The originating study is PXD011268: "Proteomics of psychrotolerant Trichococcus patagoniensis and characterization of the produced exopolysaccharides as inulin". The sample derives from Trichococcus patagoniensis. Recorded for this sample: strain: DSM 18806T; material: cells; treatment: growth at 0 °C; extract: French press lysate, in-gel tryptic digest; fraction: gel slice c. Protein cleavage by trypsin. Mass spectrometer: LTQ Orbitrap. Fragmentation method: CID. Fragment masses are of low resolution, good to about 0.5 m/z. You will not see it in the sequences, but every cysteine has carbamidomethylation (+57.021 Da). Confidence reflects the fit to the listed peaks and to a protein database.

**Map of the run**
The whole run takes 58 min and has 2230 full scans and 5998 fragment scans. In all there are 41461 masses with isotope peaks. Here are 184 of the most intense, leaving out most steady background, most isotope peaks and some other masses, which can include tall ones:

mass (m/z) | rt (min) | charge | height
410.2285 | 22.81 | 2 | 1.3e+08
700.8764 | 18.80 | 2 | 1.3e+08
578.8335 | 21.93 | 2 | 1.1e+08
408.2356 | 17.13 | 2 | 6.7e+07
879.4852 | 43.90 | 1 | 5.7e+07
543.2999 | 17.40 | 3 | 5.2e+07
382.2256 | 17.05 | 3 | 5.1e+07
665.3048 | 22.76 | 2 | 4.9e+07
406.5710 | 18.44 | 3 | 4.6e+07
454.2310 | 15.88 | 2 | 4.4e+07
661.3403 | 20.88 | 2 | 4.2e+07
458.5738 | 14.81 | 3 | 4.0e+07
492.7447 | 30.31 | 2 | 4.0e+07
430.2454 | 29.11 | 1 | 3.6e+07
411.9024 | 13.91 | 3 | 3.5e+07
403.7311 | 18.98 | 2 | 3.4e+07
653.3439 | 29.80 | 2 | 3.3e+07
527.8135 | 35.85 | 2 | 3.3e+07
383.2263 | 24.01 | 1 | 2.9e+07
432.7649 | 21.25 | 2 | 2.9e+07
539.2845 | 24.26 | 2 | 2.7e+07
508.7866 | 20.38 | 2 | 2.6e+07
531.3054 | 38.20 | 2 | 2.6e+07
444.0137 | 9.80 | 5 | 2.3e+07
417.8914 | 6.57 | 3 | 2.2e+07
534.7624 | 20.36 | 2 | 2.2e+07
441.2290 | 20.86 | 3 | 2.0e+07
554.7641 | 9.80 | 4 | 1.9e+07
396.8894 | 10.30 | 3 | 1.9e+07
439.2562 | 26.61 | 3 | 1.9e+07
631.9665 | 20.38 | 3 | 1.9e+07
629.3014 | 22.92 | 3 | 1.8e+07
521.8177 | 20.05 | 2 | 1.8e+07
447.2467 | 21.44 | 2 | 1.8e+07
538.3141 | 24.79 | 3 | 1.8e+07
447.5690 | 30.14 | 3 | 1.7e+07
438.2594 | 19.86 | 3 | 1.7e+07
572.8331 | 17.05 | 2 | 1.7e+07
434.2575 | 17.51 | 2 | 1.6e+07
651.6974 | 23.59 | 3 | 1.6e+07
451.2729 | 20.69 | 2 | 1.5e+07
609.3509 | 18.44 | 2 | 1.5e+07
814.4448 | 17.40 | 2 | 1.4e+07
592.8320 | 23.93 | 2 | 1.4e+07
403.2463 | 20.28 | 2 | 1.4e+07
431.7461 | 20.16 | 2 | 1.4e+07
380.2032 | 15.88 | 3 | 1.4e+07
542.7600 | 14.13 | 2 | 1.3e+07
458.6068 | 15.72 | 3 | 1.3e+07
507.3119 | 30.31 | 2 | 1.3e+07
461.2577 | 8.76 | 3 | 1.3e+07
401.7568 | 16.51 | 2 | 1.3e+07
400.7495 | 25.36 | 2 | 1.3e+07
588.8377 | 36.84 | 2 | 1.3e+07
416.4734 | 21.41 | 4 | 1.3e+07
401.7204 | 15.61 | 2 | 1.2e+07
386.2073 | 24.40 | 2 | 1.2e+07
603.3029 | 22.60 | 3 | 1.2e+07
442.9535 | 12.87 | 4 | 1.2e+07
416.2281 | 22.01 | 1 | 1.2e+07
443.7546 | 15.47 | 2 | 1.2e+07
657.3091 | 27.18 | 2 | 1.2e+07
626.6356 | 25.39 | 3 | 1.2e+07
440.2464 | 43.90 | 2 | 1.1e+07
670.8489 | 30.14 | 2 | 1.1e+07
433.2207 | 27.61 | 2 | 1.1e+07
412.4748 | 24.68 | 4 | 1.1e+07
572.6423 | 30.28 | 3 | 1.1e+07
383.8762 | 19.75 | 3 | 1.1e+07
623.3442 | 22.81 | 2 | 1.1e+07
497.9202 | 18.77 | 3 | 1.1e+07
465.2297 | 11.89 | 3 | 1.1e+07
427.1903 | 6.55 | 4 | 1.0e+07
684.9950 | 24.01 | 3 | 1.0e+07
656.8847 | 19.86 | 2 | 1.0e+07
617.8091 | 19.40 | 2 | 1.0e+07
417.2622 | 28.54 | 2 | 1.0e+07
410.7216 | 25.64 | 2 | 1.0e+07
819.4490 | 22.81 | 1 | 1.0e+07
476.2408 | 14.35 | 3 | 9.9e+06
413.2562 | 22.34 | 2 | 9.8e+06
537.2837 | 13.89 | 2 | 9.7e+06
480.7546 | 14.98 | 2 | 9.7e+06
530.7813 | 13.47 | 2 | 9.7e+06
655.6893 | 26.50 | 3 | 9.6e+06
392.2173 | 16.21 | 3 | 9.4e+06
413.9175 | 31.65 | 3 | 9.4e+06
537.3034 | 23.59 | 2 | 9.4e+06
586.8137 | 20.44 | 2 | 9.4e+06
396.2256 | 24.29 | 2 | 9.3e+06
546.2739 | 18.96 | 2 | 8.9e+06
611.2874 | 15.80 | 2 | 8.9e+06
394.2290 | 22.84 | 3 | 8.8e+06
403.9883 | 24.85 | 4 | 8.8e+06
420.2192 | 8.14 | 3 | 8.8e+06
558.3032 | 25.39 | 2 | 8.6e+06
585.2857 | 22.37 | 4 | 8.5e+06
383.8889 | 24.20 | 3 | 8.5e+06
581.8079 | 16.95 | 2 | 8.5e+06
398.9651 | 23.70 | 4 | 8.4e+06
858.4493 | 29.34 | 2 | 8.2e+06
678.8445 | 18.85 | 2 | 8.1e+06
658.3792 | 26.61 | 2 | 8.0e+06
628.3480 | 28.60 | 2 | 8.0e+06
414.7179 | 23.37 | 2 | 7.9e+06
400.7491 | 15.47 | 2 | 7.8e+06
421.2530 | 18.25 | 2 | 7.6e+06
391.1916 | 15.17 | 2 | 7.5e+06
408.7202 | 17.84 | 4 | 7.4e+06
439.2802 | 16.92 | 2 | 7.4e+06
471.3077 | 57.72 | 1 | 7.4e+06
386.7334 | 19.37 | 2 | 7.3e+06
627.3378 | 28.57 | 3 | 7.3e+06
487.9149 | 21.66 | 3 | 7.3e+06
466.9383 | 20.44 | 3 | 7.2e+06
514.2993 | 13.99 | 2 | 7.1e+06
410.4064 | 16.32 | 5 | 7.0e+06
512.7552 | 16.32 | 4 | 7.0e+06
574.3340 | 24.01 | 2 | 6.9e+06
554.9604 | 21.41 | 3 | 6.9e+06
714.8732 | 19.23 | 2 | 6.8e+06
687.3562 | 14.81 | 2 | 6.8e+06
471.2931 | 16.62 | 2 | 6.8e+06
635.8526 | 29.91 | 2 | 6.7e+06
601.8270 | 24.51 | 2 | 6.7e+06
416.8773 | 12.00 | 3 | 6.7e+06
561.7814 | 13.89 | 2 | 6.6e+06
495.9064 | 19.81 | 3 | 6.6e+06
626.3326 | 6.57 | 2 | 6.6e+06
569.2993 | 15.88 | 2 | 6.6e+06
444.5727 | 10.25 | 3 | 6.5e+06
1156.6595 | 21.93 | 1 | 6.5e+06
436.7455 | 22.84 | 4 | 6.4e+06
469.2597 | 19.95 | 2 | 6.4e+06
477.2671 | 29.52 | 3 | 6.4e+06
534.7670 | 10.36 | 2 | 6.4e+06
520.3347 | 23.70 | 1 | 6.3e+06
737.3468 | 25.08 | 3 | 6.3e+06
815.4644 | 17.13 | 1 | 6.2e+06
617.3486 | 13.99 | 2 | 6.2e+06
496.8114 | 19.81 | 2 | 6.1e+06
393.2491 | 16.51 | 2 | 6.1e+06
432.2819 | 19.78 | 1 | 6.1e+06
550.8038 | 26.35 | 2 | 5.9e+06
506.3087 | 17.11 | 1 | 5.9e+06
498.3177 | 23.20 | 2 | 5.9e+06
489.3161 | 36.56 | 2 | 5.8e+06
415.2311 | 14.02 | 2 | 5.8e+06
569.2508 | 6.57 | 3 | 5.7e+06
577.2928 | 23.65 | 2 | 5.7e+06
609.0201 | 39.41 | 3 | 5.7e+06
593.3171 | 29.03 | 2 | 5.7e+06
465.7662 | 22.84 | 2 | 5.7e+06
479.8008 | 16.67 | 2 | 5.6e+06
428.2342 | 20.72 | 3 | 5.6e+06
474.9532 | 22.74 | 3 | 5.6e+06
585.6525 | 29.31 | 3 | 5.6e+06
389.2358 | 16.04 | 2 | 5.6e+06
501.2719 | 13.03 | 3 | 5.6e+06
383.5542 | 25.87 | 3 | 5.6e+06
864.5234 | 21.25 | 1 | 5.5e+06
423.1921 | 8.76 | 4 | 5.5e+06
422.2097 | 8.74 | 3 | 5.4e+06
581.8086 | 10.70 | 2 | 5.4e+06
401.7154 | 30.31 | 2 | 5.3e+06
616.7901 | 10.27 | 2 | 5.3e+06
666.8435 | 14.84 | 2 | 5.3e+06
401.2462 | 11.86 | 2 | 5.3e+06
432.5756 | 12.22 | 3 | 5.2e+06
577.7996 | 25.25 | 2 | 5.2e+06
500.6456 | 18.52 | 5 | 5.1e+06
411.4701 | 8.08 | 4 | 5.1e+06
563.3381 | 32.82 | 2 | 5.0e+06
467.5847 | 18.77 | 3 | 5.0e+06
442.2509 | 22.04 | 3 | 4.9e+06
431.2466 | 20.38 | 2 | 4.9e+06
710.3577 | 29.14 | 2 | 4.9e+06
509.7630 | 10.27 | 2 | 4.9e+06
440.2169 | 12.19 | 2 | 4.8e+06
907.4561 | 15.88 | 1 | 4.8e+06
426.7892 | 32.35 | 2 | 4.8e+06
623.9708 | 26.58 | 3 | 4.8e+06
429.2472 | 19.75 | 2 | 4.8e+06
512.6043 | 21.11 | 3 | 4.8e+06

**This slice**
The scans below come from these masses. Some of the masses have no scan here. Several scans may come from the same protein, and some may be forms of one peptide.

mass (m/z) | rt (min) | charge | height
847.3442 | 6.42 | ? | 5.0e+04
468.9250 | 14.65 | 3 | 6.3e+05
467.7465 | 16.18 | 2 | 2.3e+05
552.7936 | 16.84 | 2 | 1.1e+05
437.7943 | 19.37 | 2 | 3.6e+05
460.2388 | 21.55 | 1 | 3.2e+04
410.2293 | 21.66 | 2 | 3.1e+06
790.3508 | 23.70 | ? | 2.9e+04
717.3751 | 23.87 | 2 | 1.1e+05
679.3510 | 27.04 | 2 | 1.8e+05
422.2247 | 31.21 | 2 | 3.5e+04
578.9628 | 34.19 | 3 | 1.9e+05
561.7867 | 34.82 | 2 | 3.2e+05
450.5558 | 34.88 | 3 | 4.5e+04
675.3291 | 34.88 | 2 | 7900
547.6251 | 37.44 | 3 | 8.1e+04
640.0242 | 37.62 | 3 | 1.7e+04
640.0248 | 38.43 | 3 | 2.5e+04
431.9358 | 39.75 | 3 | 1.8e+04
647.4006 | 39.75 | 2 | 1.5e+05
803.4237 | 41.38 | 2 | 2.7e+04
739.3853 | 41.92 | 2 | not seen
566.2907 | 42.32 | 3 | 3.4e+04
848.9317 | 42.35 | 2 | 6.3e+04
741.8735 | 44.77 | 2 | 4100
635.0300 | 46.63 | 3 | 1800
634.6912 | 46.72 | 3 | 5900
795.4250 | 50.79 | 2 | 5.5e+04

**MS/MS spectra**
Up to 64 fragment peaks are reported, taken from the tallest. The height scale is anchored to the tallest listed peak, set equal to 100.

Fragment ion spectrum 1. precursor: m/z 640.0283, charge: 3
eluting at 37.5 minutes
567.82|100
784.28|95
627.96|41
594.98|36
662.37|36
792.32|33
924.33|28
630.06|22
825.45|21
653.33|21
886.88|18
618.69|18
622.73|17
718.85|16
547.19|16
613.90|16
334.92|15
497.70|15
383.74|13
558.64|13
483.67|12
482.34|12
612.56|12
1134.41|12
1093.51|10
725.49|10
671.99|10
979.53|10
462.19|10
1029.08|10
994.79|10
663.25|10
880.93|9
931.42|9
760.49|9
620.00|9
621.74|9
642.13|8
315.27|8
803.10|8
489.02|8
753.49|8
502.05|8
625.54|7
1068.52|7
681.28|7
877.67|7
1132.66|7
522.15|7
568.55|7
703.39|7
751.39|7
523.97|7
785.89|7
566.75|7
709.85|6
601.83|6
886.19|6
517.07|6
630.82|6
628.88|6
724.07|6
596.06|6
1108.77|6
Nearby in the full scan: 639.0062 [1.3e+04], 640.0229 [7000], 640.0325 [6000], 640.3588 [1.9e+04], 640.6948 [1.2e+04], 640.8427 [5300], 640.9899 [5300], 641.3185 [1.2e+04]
Marked peaks: 567.82 is y10++, 784.28 is b8, 594.98 is y5, 662.37 is b13++, 792.32 is b15++, 924.33 is y8, 825.45 is y7, 886.88 is b17++, 718.85 is b14++, 547.19 is b11++, 334.92 is y3, 497.70 is b10++, 1134.41 is y10, 1093.51 is b11, 703.39 is y13++, 709.85 is b14-H2O++, 724.07 is y6, 596.06 is y5 isotope
Matches:
1. LAKEATGLPIVTELM[+15.9949]STK | near certain
Source protein: 3-deoxy-D-arabinoheptulosonate-7-phosphate synthase (C8U37_10596, A0A2T5IN00)

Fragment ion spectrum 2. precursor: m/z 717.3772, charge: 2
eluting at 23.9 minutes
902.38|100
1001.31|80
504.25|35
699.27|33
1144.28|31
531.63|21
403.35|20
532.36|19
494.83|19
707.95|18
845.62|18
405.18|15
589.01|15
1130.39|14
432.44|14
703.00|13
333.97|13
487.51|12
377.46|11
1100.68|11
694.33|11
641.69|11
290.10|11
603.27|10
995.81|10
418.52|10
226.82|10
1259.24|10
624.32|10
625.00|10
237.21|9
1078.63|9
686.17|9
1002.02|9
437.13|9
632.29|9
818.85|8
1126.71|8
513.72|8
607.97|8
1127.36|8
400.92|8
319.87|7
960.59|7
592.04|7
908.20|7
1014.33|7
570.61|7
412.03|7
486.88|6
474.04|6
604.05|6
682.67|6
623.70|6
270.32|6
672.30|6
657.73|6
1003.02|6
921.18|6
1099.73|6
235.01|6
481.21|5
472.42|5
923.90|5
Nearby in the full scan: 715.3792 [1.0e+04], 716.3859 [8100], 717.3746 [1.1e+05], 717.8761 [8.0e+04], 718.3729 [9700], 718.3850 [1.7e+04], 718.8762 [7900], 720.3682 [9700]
Marked peaks: 902.38 is y8, 1001.31 is y9, 504.25 is a5, 1144.28 is b11, 403.35 is y3, 532.36 is b5, 405.18 is a4, 333.97 is b3, 1100.68 is y10, 290.10 is y2, 603.27 is y5, 686.17 is b7-NH3, 632.29 is y11++, 960.59 is b9, 1014.33 is b10-NH3, 474.04 is y4
Matches:
1. IGYVVGNQEAIDR | near certain
Source protein: Aminotransferase (C8U37_10385, A0A2T5IPI4)

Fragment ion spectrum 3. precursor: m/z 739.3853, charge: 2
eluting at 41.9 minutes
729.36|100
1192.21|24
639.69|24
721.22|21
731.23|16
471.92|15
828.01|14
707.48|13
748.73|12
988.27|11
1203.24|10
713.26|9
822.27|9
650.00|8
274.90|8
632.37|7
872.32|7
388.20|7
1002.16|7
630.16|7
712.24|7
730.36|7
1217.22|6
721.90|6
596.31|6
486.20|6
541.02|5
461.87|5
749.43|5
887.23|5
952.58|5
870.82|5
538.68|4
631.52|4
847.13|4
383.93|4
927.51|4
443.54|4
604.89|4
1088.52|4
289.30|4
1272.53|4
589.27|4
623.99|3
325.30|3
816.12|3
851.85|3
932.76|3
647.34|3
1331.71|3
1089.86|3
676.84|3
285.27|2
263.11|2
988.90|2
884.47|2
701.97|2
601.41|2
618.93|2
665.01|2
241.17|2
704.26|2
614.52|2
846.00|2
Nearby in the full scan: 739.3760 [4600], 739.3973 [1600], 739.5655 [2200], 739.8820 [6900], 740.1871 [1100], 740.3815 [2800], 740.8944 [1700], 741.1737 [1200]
Marked peaks: 729.36 is y6, 1192.21 is y10, 721.22 is a7, 471.92 is b5-H2O, 828.01 is b8-H2O or y7, 988.27 is y8, 1203.24 is b11, 650.00 is b6, 274.90 is y2, 388.20 is y3, 712.24 is y6-NH3, 461.87 is a5, 846.00 is b8
Matches:
1. EGVGFCVPPFIQK | near certain
Source protein: Aminotransferase (C8U37_10385, A0A2T5IPI4)

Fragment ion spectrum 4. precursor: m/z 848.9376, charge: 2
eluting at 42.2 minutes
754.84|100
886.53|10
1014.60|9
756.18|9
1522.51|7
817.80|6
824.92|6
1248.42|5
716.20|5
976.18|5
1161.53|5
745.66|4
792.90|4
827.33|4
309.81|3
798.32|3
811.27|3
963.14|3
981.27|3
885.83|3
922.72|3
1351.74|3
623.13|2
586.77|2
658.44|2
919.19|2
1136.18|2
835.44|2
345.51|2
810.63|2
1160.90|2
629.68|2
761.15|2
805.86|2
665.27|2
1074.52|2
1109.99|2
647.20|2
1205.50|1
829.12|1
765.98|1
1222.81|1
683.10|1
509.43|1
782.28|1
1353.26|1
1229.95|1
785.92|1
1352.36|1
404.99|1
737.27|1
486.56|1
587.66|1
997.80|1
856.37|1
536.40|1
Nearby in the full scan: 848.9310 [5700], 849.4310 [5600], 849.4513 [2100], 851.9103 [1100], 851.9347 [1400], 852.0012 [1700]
Marked peaks: 754.84 is y13++, 886.53 is y8, 1014.60 is y9, 1522.51 is b14, 1248.42 is y11, 716.20 is y6, 1161.53 is y10, 798.32 is y14++, 963.14 is b9-H2O, 981.27 is b9
Matches:
1. TSPYSFQGLELEGLR | near certain
Source protein: 3-deoxy-D-arabinoheptulosonate-7-phosphate synthase (C8U37_10596, A0A2T5IN00)

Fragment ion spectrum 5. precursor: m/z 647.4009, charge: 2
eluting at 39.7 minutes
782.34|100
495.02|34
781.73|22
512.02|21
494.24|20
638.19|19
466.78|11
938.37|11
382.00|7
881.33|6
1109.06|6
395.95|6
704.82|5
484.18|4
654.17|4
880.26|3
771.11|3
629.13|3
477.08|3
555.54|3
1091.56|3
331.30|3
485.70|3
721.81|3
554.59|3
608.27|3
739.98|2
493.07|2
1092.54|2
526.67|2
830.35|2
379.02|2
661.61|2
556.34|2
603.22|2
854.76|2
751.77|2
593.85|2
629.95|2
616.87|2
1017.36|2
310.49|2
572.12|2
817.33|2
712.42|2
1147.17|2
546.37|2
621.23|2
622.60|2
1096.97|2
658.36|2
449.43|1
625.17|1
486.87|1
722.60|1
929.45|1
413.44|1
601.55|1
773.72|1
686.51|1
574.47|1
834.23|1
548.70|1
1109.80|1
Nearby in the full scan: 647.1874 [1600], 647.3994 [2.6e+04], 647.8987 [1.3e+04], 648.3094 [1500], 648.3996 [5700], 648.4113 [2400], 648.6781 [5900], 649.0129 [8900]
Marked peaks: 782.34 is y8, 495.02 is b6-NH3, 512.02 is b6, 494.24 is b6-H2O, 638.19 is precursor-H2O++, 938.37 is y10, 881.33 is y9, 395.95 is b5-NH3, 484.18 is a6, 526.67 is y11++
Matches:
1. ALGNGVPIGALLAK | near certain
Source protein: Acetylornithine aminotransferase (argD, A0A2T5IIL7)

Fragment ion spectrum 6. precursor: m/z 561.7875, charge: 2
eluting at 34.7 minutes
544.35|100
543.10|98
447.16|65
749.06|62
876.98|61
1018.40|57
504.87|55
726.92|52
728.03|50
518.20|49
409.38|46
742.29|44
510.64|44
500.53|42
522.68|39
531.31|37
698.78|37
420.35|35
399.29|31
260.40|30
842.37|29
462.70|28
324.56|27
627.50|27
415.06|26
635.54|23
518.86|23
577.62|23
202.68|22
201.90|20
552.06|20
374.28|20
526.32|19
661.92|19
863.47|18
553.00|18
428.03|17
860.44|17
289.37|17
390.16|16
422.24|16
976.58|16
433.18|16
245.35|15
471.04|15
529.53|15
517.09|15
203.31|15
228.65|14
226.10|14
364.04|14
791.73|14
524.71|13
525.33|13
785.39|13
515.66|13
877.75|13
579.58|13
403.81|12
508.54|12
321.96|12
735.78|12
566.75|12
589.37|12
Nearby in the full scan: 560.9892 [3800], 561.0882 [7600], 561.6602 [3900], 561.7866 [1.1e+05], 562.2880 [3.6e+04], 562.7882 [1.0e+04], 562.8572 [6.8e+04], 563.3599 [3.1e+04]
Marked peaks: 749.06 is y6, 876.98 is y7, 504.87 is y8++, 471.04 is y4-NH3 or b4-NH3, 228.65 is b2-NH3
Matches:
1. NMQNFDLLK | likely
Source protein: 3-deoxy-D-arabinoheptulosonate-7-phosphate synthase (C8U37_10596, A0A2T5IN00), if the peptide is right

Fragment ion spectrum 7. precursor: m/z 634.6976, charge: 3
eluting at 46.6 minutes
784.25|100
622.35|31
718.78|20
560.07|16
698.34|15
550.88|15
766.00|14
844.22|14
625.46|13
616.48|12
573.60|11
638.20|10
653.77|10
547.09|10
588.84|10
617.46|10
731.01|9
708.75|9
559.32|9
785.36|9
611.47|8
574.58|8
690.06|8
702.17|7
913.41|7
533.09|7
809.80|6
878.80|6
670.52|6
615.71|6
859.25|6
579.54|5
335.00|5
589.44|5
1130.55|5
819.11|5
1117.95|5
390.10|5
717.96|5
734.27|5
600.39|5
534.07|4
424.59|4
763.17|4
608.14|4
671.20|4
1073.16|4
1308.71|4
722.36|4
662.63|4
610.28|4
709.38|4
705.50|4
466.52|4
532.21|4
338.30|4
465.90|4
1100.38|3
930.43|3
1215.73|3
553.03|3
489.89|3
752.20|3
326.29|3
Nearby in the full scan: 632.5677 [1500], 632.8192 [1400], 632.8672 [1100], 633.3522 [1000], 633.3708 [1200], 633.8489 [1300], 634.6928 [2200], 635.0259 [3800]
Against scan 1, the neutral mass is about 15.99 Da lighter. The peaks in common include that scan's b11++, b13++ and b14++. Moved by the same mass, divided by the ion's charge: scan 1's y10++ to 560.07.
Marked peaks: 784.25 is b15++ or b8, 718.78 is b14++, 560.07 is y10++, 550.88 is y10-H2O++, 616.48 is y11++, 573.60 is y16+++, 653.77 is b13-H2O++ or b13-NH3++, 547.09 is b11++, 588.84 is b12-H2O++, 731.01 is y14++, 662.63 is b13++
Matches:
1. LAKEATGLPIVTELMSTK | near certain
Source protein: 3-deoxy-D-arabinoheptulosonate-7-phosphate synthase (C8U37_10596, A0A2T5IN00)

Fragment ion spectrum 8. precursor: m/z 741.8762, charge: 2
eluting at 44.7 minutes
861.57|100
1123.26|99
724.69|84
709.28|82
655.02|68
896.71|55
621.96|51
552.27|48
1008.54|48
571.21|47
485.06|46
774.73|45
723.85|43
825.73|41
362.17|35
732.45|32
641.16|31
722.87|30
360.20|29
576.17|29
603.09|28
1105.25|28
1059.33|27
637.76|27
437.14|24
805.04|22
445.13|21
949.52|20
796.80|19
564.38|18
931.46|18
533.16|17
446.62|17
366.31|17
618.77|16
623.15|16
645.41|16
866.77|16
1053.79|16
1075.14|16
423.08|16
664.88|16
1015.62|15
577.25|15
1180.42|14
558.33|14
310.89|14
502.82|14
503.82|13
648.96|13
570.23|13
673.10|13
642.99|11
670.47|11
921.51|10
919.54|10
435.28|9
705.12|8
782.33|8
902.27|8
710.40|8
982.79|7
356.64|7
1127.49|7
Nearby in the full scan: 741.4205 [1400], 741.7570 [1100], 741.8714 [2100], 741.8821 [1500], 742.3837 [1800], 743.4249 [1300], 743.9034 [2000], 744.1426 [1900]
Marked peaks: 861.57 is y8, 709.28 is b6, 1008.54 is y9, 774.73 is y7, 362.17 is b3, 732.45 is precursor-H2O++, 360.20 is y3, 564.38 is y5, 618.77 is y11++, 1180.42 is b11, 919.54 is b8, 710.40 is b6 isotope
Matches:
1. M[+15.9949]VDLFSPIGFGQR | near certain
Source protein: Transcription termination factor Rho (rho, A0A2T5IF47)

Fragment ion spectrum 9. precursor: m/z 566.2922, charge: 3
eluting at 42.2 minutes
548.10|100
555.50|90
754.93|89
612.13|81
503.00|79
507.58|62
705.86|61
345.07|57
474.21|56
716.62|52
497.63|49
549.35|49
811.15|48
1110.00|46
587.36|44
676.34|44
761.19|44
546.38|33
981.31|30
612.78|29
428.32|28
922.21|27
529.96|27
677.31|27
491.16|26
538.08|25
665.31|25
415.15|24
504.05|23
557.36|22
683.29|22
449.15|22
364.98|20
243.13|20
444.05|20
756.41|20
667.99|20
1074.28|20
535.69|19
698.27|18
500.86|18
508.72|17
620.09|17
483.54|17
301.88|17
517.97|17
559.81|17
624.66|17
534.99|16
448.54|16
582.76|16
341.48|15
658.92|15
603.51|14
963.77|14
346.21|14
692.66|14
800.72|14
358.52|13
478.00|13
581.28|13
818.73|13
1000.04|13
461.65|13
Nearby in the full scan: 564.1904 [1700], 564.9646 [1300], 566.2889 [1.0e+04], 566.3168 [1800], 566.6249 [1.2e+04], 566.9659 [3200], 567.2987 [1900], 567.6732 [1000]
Marked peaks: 555.50 is b10++, 754.93 is y13++, 612.13 is b11++, 507.58 is y9++, 345.07 is y3, 474.21 is y4, 811.15 is b7, 587.36 is y5, 981.31 is b9, 491.16 is b9++, 415.15 is y7++, 683.29 is b6, 449.15 is b4, 444.05 is y8++, 624.66 is y11++, 581.28 is y10++
Matches:
1. TSPYSFQGLELEGLR | near certain
Source protein: 3-deoxy-D-arabinoheptulosonate-7-phosphate synthase (C8U37_10596, A0A2T5IN00)

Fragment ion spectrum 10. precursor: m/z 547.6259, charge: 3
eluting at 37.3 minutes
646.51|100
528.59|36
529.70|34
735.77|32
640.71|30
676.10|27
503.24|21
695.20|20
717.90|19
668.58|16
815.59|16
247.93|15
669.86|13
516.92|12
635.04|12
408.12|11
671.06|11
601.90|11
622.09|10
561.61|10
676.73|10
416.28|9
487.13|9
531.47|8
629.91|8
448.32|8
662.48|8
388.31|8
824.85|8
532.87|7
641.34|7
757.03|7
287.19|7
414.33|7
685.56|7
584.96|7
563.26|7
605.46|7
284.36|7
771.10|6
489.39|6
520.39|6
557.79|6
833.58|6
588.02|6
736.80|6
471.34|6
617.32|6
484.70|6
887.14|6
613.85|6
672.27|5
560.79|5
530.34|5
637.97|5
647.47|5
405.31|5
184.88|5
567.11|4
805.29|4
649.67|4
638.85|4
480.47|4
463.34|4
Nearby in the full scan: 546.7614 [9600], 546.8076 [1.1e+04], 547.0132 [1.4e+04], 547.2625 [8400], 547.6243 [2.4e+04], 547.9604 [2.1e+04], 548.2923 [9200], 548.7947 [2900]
Marked peaks: none made
Matches: no peptide assigned

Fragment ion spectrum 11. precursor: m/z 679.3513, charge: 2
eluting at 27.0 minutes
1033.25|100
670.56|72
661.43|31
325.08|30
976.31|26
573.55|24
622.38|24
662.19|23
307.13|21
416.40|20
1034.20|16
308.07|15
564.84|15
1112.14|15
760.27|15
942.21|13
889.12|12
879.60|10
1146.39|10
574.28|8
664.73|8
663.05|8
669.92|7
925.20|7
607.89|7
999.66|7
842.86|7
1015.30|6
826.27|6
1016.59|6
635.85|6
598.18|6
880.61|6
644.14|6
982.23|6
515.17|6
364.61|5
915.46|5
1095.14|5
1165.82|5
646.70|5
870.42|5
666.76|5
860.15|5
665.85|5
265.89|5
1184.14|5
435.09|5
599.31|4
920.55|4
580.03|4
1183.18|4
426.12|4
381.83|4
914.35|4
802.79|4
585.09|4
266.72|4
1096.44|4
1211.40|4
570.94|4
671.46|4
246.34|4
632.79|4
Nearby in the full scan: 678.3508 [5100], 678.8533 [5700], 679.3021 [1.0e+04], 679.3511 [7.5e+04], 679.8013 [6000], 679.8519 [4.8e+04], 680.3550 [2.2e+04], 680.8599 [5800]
Marked peaks: 1033.25 is y10, 670.56 is precursor-H2O++, 325.08 is b3, 976.31 is y9, 573.55 is y11++, 622.38 is y12++, 307.13 is b3-H2O, 1034.20 is y10 isotope, 564.84 is y11-H2O++, 1112.14 is b11, 760.27 is y7, 942.21 is b9, 889.12 is y8, 1146.39 is y11, 925.20 is b9-NH3, 1015.30 is y10-H2O, 826.27 is b8-NH3, 598.18 is b6, 982.23 is b10-NH3, 515.17 is y5, 580.03 is b6-H2O
Matches:
1. NPIGSENMVGLAR | near certain
Source protein: Adenylosuccinate lyase (C8U37_11340, A0A2T5IIG7)

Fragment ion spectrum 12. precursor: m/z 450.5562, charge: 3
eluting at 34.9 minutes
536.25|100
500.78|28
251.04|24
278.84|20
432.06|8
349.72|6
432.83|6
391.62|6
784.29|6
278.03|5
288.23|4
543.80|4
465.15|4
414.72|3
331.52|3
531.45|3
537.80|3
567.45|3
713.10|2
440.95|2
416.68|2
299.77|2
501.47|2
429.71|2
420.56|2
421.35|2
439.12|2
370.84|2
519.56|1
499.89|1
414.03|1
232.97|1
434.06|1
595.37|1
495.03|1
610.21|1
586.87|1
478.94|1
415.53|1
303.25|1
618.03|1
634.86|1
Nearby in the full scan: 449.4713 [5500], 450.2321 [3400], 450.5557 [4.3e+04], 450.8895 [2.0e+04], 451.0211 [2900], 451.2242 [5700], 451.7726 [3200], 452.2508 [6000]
Marked peaks: 536.25 is y9++, 500.78 is y8++, 251.04 is a2, 278.84 is b2, 391.62 is y6++, 531.45 is b9++
Matches:
1. DYAAFLHEDLR | near certain
Source protein: Small ribosomal subunit protein uS3 (rpsC, A0A2T5IP89)

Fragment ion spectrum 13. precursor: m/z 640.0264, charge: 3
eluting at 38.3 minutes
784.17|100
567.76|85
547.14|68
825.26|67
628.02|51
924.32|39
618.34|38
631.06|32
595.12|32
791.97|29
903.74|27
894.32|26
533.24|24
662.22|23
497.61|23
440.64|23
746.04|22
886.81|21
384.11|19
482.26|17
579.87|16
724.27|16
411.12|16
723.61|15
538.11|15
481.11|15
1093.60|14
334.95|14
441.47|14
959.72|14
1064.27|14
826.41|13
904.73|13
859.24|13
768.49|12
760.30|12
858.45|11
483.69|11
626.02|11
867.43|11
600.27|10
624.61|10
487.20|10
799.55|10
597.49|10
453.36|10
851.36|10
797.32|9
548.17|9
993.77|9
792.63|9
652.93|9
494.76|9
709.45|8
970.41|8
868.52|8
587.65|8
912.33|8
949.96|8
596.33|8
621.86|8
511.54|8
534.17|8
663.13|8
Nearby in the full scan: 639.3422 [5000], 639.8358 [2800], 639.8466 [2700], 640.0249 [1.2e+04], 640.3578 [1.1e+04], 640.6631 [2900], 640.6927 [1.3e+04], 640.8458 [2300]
The same precursor as scan 1. The peaks in common include scan 1's b13++, b17++, y3, y5, y6, y7, y8 and y10++.
Marked peaks: 567.76 is y10++, 547.14 is b11++, 825.26 is y7, 924.32 is y8, 595.12 is y5, 662.22 is b13++, 497.61 is b10++, 886.81 is b17++, 724.27 is y6, 1093.60 is b11, 334.95 is y3, 826.41 is y7 isotope, 867.43 is y16++, 652.93 is y12++
Matches:
1. LAKEATGLPIVTELM[+15.9949]STK | near certain
Source protein: 3-deoxy-D-arabinoheptulosonate-7-phosphate synthase (C8U37_10596, A0A2T5IN00)

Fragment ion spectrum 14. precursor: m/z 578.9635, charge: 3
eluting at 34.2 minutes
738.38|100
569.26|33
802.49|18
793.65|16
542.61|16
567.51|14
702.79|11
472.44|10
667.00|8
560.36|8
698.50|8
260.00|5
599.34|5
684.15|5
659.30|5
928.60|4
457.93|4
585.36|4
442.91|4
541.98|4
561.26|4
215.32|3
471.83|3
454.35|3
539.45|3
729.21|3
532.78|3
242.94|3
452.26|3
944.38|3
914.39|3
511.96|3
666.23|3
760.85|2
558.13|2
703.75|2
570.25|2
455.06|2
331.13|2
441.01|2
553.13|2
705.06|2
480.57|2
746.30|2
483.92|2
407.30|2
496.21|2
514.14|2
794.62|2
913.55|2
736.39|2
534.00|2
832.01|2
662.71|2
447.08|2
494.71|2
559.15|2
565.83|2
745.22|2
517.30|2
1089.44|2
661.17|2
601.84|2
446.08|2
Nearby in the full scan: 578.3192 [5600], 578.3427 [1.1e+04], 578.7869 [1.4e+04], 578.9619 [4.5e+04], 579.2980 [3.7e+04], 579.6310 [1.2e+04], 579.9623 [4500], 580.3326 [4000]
Marked peaks: 738.38 is y13++, 802.49 is y14++, 793.65 is y14-H2O++, 702.79 is y12++, 659.30 is y11++, 452.26 is b8++, 331.13 is b3
Matches:
1. MQASDIEQVLTDKTR | near certain
Source protein: Aminotransferase (C8U37_10385, A0A2T5IPI4)

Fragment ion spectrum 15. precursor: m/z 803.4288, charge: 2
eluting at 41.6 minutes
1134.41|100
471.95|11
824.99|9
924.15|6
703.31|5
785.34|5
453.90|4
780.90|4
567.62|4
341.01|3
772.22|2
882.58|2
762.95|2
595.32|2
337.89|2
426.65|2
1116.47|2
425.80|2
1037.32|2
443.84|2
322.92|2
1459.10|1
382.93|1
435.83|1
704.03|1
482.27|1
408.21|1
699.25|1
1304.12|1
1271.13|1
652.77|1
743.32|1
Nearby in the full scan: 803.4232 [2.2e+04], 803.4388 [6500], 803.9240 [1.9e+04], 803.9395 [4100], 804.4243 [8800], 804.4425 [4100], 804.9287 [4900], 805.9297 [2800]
Relative to scan 13, this peptide measures about 312.21 Da lighter. Shared peaks include that scan's y5, y7, y8 and y10++.
Marked peaks: 1134.41 is y10, 471.95 is b5, 824.99 is y7, 924.15 is y8, 703.31 is y13++, 453.90 is b5-H2O, 567.62 is y10++, 341.01 is b4-H2O, 882.58 is b9, 595.32 is y5
Matches:
1. EATGLPIVTELM[+15.9949]STK | near certain
Source protein: 3-deoxy-D-arabinoheptulosonate-7-phosphate synthase (C8U37_10596, A0A2T5IN00)

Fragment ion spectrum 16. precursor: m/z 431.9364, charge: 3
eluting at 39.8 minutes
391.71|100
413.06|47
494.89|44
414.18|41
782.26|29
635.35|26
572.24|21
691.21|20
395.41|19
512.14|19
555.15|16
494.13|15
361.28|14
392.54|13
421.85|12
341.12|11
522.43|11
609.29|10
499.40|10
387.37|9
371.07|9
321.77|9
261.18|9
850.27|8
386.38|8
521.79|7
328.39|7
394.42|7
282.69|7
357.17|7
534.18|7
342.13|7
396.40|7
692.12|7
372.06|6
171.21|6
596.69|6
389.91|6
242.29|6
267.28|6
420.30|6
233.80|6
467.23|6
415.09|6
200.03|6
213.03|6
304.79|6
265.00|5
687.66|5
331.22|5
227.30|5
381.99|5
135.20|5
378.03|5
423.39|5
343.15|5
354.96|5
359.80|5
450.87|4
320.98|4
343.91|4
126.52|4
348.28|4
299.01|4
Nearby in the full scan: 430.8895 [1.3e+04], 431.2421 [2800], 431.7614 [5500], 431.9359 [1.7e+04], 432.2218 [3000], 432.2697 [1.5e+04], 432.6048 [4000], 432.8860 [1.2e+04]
Marked peaks: 391.71 is y8++, 413.06 is b5, 782.26 is y8, 572.24 is y6, 512.14 is b6, 555.15 is y12++ or y6-NH3, 494.13 is b6-H2O, 609.29 is b7, 850.27 is b10, 200.03 is y2-H2O, 331.22 is y3
Matches:
1. ALGNGVPIGALLAK | near certain
Source protein: Acetylornithine aminotransferase (argD, A0A2T5IIL7)

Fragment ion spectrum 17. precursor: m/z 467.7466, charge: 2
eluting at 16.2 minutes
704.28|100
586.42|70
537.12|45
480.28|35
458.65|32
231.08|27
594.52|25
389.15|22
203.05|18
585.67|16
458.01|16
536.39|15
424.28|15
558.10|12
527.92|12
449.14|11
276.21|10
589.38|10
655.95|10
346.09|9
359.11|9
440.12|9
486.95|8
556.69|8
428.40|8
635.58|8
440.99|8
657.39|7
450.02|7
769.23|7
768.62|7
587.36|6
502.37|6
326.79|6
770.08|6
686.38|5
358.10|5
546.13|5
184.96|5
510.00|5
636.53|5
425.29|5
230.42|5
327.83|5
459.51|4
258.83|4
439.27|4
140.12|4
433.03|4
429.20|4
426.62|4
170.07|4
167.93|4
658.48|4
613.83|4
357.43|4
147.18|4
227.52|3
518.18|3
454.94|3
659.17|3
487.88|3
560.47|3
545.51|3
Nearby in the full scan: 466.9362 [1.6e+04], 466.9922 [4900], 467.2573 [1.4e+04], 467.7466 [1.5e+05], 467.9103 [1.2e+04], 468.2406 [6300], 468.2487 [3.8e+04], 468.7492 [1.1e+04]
Marked peaks: 704.28 is y6, 458.65 is precursor-H2O++, 231.08 is b2, 389.15 is y3, 203.05 is a2, 276.21 is y2, 589.38 is y5, 346.09 is b3, 502.37 is y4, 686.38 is y6-H2O, 546.13 is b5, 433.03 is b4, 659.17 is b6
Matches:
1. TEDSIITR | near certain
Source protein: Pseudouridine synthase (C8U37_10181, A0A2T5IR14)

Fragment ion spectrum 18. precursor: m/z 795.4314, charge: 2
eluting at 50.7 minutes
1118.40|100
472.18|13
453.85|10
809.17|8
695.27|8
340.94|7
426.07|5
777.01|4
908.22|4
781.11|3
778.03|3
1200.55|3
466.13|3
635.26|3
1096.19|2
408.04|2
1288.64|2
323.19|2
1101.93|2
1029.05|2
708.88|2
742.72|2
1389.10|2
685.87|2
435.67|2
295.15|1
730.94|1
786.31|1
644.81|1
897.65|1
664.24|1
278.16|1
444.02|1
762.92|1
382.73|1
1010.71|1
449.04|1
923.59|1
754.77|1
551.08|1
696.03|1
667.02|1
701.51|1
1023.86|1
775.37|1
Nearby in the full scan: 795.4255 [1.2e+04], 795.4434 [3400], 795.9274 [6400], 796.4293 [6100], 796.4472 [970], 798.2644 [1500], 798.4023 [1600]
Compared with scan 15, the neutral mass is about 15.99 Da lighter. Shared peaks include scan 15's b5. Moved by the same mass, divided by the ion's charge: scan 15's y7 to 809.17, y8 to 908.22, y10 to 1118.40, y13++ to 695.27.
Marked peaks: 1118.40 is y10, 472.18 is b5, 453.85 is b5-H2O, 809.17 is y7, 695.27 is y13++, 340.94 is b4-H2O, 908.22 is y8, 781.11 is b8, 466.13 is y4, 1288.64 is y12
Matches:
1. EATGLPIVTELMSTK | near certain
Source protein: 3-deoxy-D-arabinoheptulosonate-7-phosphate synthase (C8U37_10596, A0A2T5IN00)

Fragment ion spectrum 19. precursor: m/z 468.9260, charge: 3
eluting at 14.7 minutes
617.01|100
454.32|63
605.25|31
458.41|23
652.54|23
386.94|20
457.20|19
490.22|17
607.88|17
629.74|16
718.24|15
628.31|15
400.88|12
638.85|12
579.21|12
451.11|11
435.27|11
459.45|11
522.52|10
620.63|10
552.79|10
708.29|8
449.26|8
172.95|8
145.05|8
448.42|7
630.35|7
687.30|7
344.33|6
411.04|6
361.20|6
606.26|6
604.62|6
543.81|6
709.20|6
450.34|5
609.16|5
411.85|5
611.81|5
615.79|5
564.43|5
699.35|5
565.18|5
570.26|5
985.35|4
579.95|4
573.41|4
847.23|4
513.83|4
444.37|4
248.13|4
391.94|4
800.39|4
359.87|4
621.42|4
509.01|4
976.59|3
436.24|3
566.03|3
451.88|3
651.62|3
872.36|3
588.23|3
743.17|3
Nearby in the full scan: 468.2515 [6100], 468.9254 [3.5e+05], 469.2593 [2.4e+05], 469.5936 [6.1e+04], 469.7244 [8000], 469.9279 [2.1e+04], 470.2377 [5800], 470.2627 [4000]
Marked peaks: 617.01 is y10++, 605.25 is y5, 458.41 is b8++, 652.54 is y11++, 490.22 is y4, 607.88 is y10-H2O++, 629.74 is b11++, 718.24 is y6, 400.88 is b7++, 579.21 is b10++, 435.27 is y11+++, 522.52 is b9++, 552.79 is y9++, 449.26 is b8-H2O++, 172.95 is b2, 145.05 is a2, 687.30 is b6, 361.20 is y3, 606.26 is y5 isotope, 847.23 is y7, 248.13 is y2, 800.39 is b7, 359.87 is y6++, 976.59 is y8, 588.23 is y5-NH3
Matches:
1. TAKKEEIDELTK | near certain
Source protein: 3-deoxy-D-arabinoheptulosonate-7-phosphate synthase (C8U37_10596, A0A2T5IN00)

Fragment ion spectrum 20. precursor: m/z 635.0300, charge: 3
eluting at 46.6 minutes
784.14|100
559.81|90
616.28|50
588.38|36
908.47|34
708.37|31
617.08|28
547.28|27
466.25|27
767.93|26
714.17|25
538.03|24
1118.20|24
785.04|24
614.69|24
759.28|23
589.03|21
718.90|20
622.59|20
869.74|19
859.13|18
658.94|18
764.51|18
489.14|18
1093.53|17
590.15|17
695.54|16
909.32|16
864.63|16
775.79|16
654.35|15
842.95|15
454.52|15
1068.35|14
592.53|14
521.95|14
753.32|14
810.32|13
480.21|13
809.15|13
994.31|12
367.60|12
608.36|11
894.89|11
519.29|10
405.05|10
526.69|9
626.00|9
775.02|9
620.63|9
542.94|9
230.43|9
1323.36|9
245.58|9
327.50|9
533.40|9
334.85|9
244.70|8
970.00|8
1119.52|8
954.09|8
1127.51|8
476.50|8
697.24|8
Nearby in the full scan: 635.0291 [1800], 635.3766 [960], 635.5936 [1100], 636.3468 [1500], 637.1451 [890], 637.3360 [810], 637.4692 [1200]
Marked peaks: 784.14 is b15++ or b8, 559.81 is y10++, 616.28 is y11++, 908.47 is y8, 708.37 is y6, 547.28 is b11++, 466.25 is y4, 589.03 is b12-H2O++, 718.90 is b14++, 1093.53 is b11, 695.54 is y13++, 909.32 is y8 isotope, 654.35 is b7-NH3, 894.89 is y17++
Matches:
1. LAKEATGLPIVTELMSTK with an M+1 precursor | near certain
Source protein: 3-deoxy-D-arabinoheptulosonate-7-phosphate synthase (C8U37_10596, A0A2T5IN00)

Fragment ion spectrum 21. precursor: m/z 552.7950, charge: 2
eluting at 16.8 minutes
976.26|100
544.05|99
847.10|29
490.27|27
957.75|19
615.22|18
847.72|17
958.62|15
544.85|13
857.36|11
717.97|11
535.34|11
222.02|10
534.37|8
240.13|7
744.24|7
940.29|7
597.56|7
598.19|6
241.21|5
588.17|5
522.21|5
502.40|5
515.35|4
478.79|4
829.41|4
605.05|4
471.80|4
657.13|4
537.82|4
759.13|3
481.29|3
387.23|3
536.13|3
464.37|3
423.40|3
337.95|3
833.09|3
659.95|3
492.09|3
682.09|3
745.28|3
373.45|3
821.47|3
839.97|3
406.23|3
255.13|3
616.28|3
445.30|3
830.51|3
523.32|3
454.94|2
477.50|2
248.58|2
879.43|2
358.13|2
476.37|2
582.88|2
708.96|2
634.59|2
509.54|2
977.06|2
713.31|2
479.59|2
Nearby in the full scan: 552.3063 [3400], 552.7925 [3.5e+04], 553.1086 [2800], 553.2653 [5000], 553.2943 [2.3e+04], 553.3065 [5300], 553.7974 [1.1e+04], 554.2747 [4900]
Relative to scan 19, this peptide measures about 300.18 Da lighter. Shared peaks include scan 19's y4, y7 and y8. Shifted by that mass: that scan's b6 to 387.23 (b3 here).
Marked peaks: 976.26 is y8, 544.05 is precursor-H2O++, 847.10 is y7, 490.27 is y4, 615.22 is b5, 857.36 is b7, 240.13 is b2-H2O, 744.24 is b6, 598.19 is b5-NH3, 588.17 is y5-NH3, 387.23 is b3, 745.28 is b6 isotope, 616.28 is b5 isotope
Matches:
1. KEEIDELTK | near certain
Source protein: 3-deoxy-D-arabinoheptulosonate-7-phosphate synthase (C8U37_10596, A0A2T5IN00)

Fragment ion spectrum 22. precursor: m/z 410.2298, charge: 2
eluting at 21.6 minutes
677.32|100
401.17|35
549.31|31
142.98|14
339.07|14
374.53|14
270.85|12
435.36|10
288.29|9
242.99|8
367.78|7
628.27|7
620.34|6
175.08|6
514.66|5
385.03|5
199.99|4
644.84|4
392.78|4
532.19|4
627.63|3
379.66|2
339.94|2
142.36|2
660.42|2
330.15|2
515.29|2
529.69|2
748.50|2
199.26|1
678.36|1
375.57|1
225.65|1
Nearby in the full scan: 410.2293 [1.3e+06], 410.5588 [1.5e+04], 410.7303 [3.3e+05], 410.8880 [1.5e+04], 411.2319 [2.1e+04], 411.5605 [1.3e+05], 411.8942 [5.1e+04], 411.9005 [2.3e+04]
Marked peaks: 677.32 is y6, 401.17 is precursor-H2O++, 549.31 is y4, 142.98 is b2, 339.07 is y6++, 374.53 is y7++, 270.85 is b4, 435.36 is y3, 288.29 is y2, 242.99 is a4, 628.27 is b7-NH3, 620.34 is y5, 175.08 is y1, 385.03 is b5, 199.99 is b3, 678.36 is y6 isotope
Matches:
1. AAGANFLR | near certain
Source protein: 3-deoxy-D-arabinoheptulosonate-7-phosphate synthase (C8U37_10596, A0A2T5IN00)

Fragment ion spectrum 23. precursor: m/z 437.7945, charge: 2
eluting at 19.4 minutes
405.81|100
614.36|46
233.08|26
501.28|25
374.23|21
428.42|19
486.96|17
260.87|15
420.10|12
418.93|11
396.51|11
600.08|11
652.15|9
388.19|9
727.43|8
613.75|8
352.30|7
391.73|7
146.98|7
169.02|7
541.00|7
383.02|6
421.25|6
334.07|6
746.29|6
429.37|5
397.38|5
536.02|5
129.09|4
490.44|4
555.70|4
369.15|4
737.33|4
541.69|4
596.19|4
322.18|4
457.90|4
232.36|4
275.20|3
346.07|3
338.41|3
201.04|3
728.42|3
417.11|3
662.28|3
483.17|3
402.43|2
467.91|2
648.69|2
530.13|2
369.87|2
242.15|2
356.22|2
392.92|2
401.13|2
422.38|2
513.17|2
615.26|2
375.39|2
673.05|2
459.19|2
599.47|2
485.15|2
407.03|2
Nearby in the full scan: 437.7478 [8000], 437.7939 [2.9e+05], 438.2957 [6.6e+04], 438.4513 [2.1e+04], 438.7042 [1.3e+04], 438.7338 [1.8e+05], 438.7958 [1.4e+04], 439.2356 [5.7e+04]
Marked peaks: 614.36 is y5, 233.08 is a2, 501.28 is y4, 374.23 is b3, 260.87 is b2, 388.19 is y3, 727.43 is y6, 146.98 is y1, 275.20 is y2, 346.07 is a3, 615.26 is y5 isotope, 375.39 is b3 isotope
Matches:
1. M[+15.9949]IIILKK | near certain
Source protein: 3-deoxy-D-arabinoheptulosonate-7-phosphate synthase (C8U37_10596, A0A2T5IN00)

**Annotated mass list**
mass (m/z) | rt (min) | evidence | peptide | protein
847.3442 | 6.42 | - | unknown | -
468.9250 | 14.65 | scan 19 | TAKKEEIDELTK | 3-deoxy-D-arabinoheptulosonate-7-phosphate synthase (A0A2T5IN00)
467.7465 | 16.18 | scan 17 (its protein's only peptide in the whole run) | TEDSIITR | Pseudouridine synthase (A0A2T5IR14) (rests on one peptide)
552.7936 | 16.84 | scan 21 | KEEIDELTK | 3-deoxy-D-arabinoheptulosonate-7-phosphate synthase (A0A2T5IN00)
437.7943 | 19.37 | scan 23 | M[+15.9949]IIILKK | 3-deoxy-D-arabinoheptulosonate-7-phosphate synthase (A0A2T5IN00)
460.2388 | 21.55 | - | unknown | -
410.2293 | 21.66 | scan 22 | AAGANFLR | 3-deoxy-D-arabinoheptulosonate-7-phosphate synthase (A0A2T5IN00)
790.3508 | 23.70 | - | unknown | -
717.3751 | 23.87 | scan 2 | IGYVVGNQEAIDR | Aminotransferase (A0A2T5IPI4)
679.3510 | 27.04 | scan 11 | NPIGSENMVGLAR | Adenylosuccinate lyase (A0A2T5IIG7)
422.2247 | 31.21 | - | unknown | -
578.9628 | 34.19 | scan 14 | MQASDIEQVLTDKTR | Aminotransferase (A0A2T5IPI4)
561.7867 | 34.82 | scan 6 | NMQNFDLLK (uncertain) | 3-deoxy-D-arabinoheptulosonate-7-phosphate synthase (A0A2T5IN00), if the peptide is right
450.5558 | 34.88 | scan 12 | DYAAFLHEDLR | rpsC
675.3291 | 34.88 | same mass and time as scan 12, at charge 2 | DYAAFLHEDLR | rpsC
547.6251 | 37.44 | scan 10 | unknown | -
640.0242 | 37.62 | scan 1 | LAKEATGLPIVTELM[+15.9949]STK | 3-deoxy-D-arabinoheptulosonate-7-phosphate synthase (A0A2T5IN00)
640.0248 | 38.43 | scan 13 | LAKEATGLPIVTELM[+15.9949]STK | 3-deoxy-D-arabinoheptulosonate-7-phosphate synthase (A0A2T5IN00)
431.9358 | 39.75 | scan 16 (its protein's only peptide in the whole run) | ALGNGVPIGALLAK | argD (rests on one peptide)
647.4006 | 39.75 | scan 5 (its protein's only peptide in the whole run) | ALGNGVPIGALLAK | argD (rests on one peptide)
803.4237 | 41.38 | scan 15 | EATGLPIVTELM[+15.9949]STK | 3-deoxy-D-arabinoheptulosonate-7-phosphate synthase (A0A2T5IN00)
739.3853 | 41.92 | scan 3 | EGVGFCVPPFIQK | Aminotransferase (A0A2T5IPI4)
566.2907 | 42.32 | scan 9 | TSPYSFQGLELEGLR | 3-deoxy-D-arabinoheptulosonate-7-phosphate synthase (A0A2T5IN00)
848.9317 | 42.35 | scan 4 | TSPYSFQGLELEGLR | 3-deoxy-D-arabinoheptulosonate-7-phosphate synthase (A0A2T5IN00)
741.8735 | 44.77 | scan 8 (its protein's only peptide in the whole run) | M[+15.9949]VDLFSPIGFGQR | rho (rests on one peptide)
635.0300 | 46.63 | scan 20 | LAKEATGLPIVTELMSTK with an M+1 precursor | 3-deoxy-D-arabinoheptulosonate-7-phosphate synthase (A0A2T5IN00)
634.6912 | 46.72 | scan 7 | LAKEATGLPIVTELMSTK | 3-deoxy-D-arabinoheptulosonate-7-phosphate synthase (A0A2T5IN00)
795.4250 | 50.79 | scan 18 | EATGLPIVTELMSTK | 3-deoxy-D-arabinoheptulosonate-7-phosphate synthase (A0A2T5IN00)

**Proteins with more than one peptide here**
- Scans 1, 4, 7, 9, 13, 15, 18, 19, 20, 21, 22 and 23: 7 peptides of 3-deoxy-D-arabinoheptulosonate-7-phosphate synthase (C8U37_10596, A0A2T5IN00). These scans cover residues 1-19, 119-126, 134-148 and 152-169 of its 341 residues. Scan 6 may belong here too.
- Scans 2, 3 and 14: 3 peptides of Aminotransferase (C8U37_10385, A0A2T5IPI4). These scans cover residues 148-162, 242-254 and 260-272 of its 389 residues.